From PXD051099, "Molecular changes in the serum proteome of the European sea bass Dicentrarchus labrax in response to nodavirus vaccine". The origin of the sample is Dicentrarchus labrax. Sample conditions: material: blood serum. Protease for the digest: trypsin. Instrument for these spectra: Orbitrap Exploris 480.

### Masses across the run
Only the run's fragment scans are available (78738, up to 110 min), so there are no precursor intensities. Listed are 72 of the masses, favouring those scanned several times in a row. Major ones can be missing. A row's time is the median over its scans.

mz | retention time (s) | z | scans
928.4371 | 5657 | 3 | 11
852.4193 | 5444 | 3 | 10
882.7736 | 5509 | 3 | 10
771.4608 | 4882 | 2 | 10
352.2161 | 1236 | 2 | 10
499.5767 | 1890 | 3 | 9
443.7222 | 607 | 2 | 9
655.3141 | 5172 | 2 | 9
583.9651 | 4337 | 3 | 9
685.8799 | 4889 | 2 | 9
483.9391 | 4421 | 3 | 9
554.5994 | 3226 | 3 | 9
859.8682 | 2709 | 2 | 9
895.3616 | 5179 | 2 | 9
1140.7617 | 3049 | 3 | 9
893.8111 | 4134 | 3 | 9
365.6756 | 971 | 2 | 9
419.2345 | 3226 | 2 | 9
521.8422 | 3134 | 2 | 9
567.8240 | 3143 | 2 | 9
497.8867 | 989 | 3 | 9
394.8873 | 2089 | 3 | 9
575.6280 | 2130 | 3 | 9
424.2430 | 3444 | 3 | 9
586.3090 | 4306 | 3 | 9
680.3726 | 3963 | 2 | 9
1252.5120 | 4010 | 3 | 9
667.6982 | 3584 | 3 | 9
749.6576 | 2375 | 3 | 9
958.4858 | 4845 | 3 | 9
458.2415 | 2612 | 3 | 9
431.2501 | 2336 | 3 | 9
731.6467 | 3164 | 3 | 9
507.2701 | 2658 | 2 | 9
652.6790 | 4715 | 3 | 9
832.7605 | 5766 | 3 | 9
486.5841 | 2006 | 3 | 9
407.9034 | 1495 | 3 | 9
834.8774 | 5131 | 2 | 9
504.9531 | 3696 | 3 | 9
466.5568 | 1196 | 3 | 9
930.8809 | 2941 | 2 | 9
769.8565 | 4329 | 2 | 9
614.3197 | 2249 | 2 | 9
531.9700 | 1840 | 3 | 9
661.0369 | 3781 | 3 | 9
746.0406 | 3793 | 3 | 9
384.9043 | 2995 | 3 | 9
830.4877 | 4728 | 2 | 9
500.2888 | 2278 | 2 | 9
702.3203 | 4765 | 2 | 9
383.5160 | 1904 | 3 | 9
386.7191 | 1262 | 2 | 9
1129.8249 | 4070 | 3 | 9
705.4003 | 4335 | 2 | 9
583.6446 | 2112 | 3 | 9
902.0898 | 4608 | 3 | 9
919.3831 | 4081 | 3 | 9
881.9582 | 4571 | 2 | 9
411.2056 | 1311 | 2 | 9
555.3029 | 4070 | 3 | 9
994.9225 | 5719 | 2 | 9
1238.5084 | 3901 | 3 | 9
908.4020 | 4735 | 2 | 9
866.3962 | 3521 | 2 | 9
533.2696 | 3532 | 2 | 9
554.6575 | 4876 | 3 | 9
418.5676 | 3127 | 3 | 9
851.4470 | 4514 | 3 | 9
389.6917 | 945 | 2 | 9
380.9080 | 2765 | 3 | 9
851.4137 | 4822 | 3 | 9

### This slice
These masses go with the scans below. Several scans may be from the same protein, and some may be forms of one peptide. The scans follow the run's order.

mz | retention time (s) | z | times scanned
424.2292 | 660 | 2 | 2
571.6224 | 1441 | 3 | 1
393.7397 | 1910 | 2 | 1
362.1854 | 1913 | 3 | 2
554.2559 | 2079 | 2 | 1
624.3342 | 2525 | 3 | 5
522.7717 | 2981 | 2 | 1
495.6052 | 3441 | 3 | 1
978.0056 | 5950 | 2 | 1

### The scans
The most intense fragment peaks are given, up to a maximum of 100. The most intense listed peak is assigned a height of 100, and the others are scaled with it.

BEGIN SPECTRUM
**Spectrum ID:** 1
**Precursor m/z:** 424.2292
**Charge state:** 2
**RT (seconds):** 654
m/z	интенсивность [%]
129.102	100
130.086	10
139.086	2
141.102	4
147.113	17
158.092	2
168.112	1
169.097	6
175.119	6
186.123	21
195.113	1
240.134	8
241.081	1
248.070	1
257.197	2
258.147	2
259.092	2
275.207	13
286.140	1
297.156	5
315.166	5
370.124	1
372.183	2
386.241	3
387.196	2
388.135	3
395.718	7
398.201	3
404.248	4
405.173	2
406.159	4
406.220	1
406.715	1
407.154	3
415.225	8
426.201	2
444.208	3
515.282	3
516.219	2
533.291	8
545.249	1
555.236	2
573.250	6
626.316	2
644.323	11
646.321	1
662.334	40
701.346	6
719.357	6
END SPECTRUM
Top hit: GKEEEKK - 90%
Peak assignments: y1-H2O = 129.102; y5 = 662.334; b2 = 186.123; y1 = 147.113; y2 = 275.207; y5-H2O = 644.323; y1-NH3 = 130.086; y4 = 533.291; precursor-H2O^2 = 415.225; y6^2 = 395.718; b2-NH3 = 169.097; b5 = 573.250; b6 = 701.346; b3 = 315.166; b3-H2O = 297.156; y3 = 404.248; y4-H2O = 515.282; b4 = 444.208; internal-EEE = 388.135; y3-H2O = 386.241; y2-H2O = 257.197; y4-H2O^2 = 258.147; internal-EE = 259.092; b4-H2O = 426.201; b5-H2O = 555.236; internal-EE-H2O = 241.081; internal-EEE-H2O = 370.124; b2-H2O = 168.112

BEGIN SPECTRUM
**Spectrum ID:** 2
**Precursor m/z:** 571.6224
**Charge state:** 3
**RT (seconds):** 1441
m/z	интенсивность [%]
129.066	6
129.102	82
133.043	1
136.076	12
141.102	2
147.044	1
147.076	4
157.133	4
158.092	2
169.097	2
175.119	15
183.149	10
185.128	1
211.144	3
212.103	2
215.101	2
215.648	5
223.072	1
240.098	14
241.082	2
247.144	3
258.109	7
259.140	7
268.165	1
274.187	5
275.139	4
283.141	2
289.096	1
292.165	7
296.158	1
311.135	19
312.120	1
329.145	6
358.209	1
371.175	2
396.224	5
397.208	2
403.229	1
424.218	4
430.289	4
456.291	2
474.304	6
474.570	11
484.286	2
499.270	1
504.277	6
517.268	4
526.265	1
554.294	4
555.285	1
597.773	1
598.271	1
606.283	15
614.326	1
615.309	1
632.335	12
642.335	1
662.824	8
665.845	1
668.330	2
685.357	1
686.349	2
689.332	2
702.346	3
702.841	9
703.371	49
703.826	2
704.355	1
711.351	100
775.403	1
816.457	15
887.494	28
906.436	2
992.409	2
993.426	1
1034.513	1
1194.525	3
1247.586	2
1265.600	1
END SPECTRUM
Top hit: YKPIC[Carbamidomethyl]QTYNDVRR - 99%
Peak assignments: y11^2 = 711.351; y9^2 = 606.283; y1 = 175.119; Y immonium = 136.076; y11^3 = 474.570; y11-NH3^2 = 702.841; y10^2 = 662.824; b2 = 292.165; internal-NDV = 329.145; y3^2 = 215.648; y12^3 = 517.268; y3 = 430.289; b2-NH3 = 275.139; y11-H2O^2 = 702.346; y9-NH3 = 1194.525; internal-PIC[Carbamidomethyl] = 371.175; y1-NH3 = 158.092; y7-NH3 = 906.436; b4-H2O = 484.286; y8^2 = 526.265; internal-KPIC[Carbamidomethyl] = 499.270; y12^2 = 775.403; C(cam) immonium = 133.043; y9-NH3^2+i = 598.271; y5-NH3 = 642.335; y9-NH3^2 = 597.773

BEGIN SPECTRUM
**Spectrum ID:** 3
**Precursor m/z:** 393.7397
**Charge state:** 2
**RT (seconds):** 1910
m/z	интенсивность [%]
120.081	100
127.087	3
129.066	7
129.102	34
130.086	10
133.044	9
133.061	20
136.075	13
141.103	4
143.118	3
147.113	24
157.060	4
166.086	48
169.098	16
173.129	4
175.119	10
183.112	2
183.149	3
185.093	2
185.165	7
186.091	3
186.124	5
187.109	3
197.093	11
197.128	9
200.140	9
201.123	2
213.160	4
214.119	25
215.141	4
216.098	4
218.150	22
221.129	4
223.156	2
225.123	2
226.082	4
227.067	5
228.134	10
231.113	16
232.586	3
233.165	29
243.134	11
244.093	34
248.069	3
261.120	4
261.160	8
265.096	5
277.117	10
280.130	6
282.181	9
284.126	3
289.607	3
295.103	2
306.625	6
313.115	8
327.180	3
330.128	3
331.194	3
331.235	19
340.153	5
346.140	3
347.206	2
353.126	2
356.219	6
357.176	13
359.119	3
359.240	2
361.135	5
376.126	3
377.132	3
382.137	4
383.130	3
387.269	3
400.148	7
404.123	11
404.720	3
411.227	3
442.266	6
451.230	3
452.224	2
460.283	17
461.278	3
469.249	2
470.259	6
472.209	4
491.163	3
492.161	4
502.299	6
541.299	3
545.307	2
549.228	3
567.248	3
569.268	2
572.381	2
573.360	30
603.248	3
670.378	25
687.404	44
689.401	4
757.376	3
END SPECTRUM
Top hit: VNIEIAK - 99%
Peak assignments: y6 = 687.404; y1-H2O = 129.102; y5 = 573.360; y6-NH3 = 670.378; b2 = 214.119; y1 = 147.113; y2 = 218.150; y3 = 331.235; internal-NIE = 357.176; b2-NH3 = 197.093; y1-NH3 = 130.086; y2-H2O = 200.140; internal-NIEI = 470.259; internal-IEI = 356.219; y4-H2O = 442.266; a2 = 186.124; y2-NH3 = 201.123

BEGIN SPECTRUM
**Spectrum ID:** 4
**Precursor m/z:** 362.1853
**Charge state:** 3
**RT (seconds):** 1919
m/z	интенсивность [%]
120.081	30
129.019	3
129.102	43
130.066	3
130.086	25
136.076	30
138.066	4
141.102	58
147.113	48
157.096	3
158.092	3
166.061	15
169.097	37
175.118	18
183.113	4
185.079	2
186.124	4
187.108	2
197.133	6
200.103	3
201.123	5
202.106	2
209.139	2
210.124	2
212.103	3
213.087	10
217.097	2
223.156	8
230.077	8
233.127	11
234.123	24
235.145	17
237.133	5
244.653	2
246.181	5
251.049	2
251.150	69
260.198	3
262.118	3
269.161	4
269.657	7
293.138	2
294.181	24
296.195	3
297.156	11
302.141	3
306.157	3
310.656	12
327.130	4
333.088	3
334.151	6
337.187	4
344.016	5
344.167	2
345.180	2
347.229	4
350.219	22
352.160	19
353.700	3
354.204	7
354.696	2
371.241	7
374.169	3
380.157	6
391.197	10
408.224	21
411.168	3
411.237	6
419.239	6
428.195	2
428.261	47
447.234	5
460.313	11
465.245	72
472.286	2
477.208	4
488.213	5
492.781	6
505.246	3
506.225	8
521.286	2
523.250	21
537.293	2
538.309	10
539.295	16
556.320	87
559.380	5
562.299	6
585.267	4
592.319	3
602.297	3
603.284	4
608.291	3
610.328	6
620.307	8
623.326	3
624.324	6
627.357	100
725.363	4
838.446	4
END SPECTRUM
Top hit: LHVDPDNFK - 99%
Peak assignments: b4 = 465.245; b2 = 251.150; y1 = 147.113; y1-H2O = 129.102; F immonium = 120.081; y1-NH3 = 130.086; y2 = 294.181; b3 = 350.219; y3 = 408.224; y4 = 523.250; internal-HVD = 352.160; y5^2 = 310.656; b4^2 = 233.127; y3-NH3 = 391.197; y4-NH3 = 506.225; a2 = 223.156; y5 = 620.307; b5 = 562.299; b4-H2O = 447.234; internal-PDN = 327.130; y5-H2O = 602.297; y5-NH3^2 = 302.141

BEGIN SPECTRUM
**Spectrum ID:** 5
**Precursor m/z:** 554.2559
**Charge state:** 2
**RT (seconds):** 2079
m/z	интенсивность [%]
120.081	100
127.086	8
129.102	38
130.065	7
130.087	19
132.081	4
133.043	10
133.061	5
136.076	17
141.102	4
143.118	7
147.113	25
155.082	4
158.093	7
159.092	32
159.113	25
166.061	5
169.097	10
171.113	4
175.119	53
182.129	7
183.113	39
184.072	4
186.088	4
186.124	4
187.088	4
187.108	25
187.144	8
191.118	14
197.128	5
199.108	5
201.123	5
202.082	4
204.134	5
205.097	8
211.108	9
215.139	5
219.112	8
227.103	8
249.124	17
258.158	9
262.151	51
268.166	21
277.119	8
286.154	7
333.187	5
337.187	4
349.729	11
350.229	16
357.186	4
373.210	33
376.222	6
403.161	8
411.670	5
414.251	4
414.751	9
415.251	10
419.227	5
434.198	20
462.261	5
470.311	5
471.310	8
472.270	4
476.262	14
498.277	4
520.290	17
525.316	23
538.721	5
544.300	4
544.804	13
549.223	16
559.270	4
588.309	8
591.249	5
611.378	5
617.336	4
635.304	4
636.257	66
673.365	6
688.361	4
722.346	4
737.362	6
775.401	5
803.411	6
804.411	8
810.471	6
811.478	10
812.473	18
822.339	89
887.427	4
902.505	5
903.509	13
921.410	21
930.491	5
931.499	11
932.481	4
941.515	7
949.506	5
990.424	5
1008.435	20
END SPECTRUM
Top hit: VSVWSDGDSR - 99%
Peak assignments: y7 = 822.339; y6 = 636.257; y1 = 175.119; y2 = 262.151; W immonium = 159.092; b2 = 187.108; a2 = 159.113; y8 = 921.410; b3-H2O = 268.166; y4 = 434.198; y9 = 1008.435; y5 = 549.223; b2-H2O = 169.097; y7-NH3^2 = 403.161; y1-NH3 = 158.093; y7^2 = 411.670; y9-H2O = 990.424

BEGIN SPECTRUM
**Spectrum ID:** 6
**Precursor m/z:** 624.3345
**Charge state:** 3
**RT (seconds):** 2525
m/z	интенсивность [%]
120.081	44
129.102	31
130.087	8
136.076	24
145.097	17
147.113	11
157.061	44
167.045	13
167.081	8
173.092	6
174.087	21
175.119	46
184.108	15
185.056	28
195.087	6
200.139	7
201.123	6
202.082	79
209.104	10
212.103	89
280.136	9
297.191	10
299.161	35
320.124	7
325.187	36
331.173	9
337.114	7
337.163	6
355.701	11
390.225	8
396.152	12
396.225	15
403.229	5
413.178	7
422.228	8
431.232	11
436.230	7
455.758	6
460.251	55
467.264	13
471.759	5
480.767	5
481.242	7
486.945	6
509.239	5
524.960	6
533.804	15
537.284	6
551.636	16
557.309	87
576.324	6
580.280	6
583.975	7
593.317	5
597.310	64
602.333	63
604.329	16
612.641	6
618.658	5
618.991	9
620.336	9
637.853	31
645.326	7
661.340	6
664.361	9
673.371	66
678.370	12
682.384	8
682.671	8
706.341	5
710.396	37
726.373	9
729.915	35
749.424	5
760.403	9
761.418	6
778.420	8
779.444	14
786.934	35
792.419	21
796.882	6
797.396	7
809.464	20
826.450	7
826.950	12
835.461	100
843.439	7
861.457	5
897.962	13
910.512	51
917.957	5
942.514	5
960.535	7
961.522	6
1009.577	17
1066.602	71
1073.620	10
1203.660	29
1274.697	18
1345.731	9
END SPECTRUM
Top hit: SNPNIAAHGVTVLHGLDR - 99%
Peak assignments: y16^2 = 835.461; internal-NP = 212.103; y16^3 = 557.309; b2 = 202.082; y10 = 1066.602; y13^2 = 673.371; y11^2 = 602.333; y4 = 460.251; y8 = 910.512; y1 = 175.119; y6 = 710.396; internal-PNI = 325.187; y14^2 = 729.915; y5^2 = 299.161; y15^2 = 786.934; b13^2 = 637.853; y11 = 1203.660; b2-NH3 = 185.056; a2 = 174.087; y7 = 809.464; b13 = 1274.697; y9 = 1009.577; internal-NP-CO = 184.108; y10^2 = 533.804; internal-PNIA = 396.225; internal-PNIAA = 467.264; b4-NH3 = 396.152; y16-NH3^2 = 826.950; y6^2 = 355.701; internal-AH = 209.104; precursor-NH3^3+i = 618.991; y13-H2O^2 = 664.361; y13 = 1345.731; b15-NH3^2 = 726.373; y15-NH3^2 = 778.420; b10^2 = 481.242; b4 = 413.178; y16-H2O^2 = 826.450; internal-VT = 201.123; y15^3 = 524.960; internal-AAHG = 337.163; internal-HG = 195.087; y8^2 = 455.758; precursor-NH3^3 = 618.658; y3 = 403.229; b5-NH3 = 509.239

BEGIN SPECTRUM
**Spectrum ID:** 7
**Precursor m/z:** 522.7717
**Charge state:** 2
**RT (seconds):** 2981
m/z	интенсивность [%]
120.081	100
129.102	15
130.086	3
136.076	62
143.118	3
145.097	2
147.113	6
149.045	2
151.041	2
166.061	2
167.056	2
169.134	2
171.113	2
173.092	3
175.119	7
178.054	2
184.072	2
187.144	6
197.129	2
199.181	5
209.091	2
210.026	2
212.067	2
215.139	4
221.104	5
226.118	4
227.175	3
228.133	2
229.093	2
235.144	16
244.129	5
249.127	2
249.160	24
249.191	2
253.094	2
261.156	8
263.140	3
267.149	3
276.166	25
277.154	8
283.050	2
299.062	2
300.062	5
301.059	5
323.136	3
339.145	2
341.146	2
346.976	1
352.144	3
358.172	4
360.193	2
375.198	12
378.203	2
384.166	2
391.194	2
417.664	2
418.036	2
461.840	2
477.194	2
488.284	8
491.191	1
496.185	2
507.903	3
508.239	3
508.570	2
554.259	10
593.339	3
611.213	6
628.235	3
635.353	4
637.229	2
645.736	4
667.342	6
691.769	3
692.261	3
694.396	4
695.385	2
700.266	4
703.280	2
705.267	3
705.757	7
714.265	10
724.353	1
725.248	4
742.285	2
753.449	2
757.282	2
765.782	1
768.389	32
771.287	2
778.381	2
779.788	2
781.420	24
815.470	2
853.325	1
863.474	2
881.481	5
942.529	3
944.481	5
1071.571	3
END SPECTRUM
Top hit: YLTLYDTR - 99%
Peak assignments: Y immonium = 136.076; y6 = 768.389; y2 = 276.166; a2 = 249.160; y4 = 554.259; b2 = 277.154; y1 = 175.119; y5 = 667.342; y7 = 881.481; b3 = 378.203; b3-H2O = 360.193; y3 = 391.194

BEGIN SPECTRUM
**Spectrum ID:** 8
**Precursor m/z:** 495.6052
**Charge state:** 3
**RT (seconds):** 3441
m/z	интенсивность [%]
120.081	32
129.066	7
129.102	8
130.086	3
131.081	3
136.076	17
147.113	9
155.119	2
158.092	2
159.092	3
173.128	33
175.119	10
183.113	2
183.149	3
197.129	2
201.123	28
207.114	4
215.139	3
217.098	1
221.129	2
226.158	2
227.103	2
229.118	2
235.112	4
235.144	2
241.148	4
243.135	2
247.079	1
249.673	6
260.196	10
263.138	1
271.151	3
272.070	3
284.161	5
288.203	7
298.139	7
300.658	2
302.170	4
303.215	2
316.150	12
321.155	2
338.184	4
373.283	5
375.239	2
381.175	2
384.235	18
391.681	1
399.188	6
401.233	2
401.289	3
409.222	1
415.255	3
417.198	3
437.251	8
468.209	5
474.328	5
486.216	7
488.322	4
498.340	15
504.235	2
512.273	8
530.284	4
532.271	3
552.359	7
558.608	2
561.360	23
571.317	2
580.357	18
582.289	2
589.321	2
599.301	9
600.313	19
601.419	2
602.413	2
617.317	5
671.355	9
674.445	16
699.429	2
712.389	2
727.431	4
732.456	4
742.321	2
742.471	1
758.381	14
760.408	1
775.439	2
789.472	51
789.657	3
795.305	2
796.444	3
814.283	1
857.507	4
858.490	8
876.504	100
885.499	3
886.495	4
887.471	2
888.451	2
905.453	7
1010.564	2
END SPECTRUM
Top hit: NRIPVFSAYVYR - 99%
Peak assignments: F immonium = 120.081; y4 = 600.313; b3 = 384.235; b5 = 580.357; Y immonium = 136.076; y6 = 758.381; y1 = 175.119; y5 = 671.355; y3 = 437.251; y7 = 905.453; a5 = 552.359; b6 = 727.431; b4^2 = 241.148; y2 = 338.184; b8 = 885.499; b2 = 271.151; b7-H2O = 796.444; a6 = 699.429; y2-NH3 = 321.155; y4^2 = 300.658; y1-NH3 = 158.092
Likely co-fragmented peptide: ISDISTILK/2 at m/z 495.30, with y1 = 147.113; b2 = 201.123; y2 = 260.196; b3 = 316.150; y3 = 373.283; y4 = 474.328; y5 = 561.360; b6 = 617.317; y6 = 674.445; y7 = 789.472; y8 = 876.504

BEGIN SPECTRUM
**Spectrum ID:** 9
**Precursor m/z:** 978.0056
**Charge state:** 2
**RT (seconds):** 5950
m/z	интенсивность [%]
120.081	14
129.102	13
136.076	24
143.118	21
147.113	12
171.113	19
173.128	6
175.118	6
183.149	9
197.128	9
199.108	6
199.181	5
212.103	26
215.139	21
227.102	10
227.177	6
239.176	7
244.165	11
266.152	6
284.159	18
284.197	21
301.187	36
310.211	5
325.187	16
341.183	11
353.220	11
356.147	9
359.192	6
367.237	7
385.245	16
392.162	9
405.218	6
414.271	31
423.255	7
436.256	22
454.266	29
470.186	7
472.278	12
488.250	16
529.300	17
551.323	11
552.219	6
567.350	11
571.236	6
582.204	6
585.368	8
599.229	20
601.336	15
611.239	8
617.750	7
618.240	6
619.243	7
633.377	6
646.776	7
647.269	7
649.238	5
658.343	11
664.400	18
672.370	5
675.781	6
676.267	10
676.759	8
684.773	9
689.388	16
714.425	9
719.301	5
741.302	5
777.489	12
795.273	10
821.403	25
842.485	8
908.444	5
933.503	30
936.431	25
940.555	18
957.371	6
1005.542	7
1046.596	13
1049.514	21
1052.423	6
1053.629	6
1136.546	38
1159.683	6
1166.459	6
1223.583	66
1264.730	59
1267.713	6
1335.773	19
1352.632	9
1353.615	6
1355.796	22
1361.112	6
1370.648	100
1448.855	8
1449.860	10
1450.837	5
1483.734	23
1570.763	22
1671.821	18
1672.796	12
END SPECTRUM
Top hit: GIITSIFSSLDYEDIGPK - 99%
Peak assignments: y12 = 1370.648; y11 = 1223.583; y10 = 1136.546; y3 = 301.187; y4 = 414.271; b5-H2O = 454.266; y8 = 936.431; y7 = 821.403; Y immonium = 136.076; y13 = 1483.734; y14 = 1570.763; internal-IT = 215.139; a2 = 143.118; y9 = 1049.514; b3 = 284.197; b2 = 171.113; y3-NH3 = 284.159; y15 = 1671.821; y5 = 529.300; b4 = 385.245; F immonium = 120.081; y1-H2O = 129.102; y1 = 147.113; b5 = 472.278; y2 = 244.165; y6 = 658.343; b6-H2O = 567.350; b7-H2O = 714.425; y12-H2O = 1352.632; internal-IT-H2O = 197.128; b4-H2O = 367.237; y12-NH3 = 1353.615; internal-II = 227.177; internal-II-CO = 199.181

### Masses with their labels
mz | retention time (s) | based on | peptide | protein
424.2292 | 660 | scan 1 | GKEEEKK | -
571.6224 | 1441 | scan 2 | YKPIC[Carbamidomethyl]QTYNDVRR | Endonuclease domain-containing 1 protein (A0A8P4K6Z5)
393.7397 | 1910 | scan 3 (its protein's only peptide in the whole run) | VNIEIAK | a variant or close relative of MHC class I antigen (B7ZGA6) (rests on one peptide)
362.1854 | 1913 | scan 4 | LHVDPDNFK | Hemoglobin beta embryonic-2 (A0A1L6V011) (or a close relative)
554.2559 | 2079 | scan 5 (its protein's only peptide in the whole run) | VSVWSDGDSR | Ig-like domain-containing protein (A0A8P4G604) (rests on one peptide)
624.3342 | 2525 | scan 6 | SNPNIAAHGVTVLHGLDR | Hemoglobin beta embryonic-2 (A0A1L6V011) (or a close relative)
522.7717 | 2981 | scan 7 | YLTLYDTR | Endonuclease domain-containing 1 protein (A0A8P4K6Z5)
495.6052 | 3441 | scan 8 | NRIPVFSAYVYR | Endonuclease domain-containing 1 protein (A0A8P4K6Z5)
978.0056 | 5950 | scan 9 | GIITSIFSSLDYEDIGPK | Hemoglobin beta embryonic-2 (A0A1L6V011) (or a close relative)

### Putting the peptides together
- Scans 2, 7 and 8: 3 peptides of Endonuclease domain-containing 1 protein (A0A8P4K6Z5). These scans cover residues 61-93 of its 167 residues.
- Scans 4, 6 and 9: 3 peptides of Hemoglobin beta embryonic-2 (LOC127373149, A0A1L6V011). These scans cover residues 10-27, 57-74 and 97-105 of its 147 residues.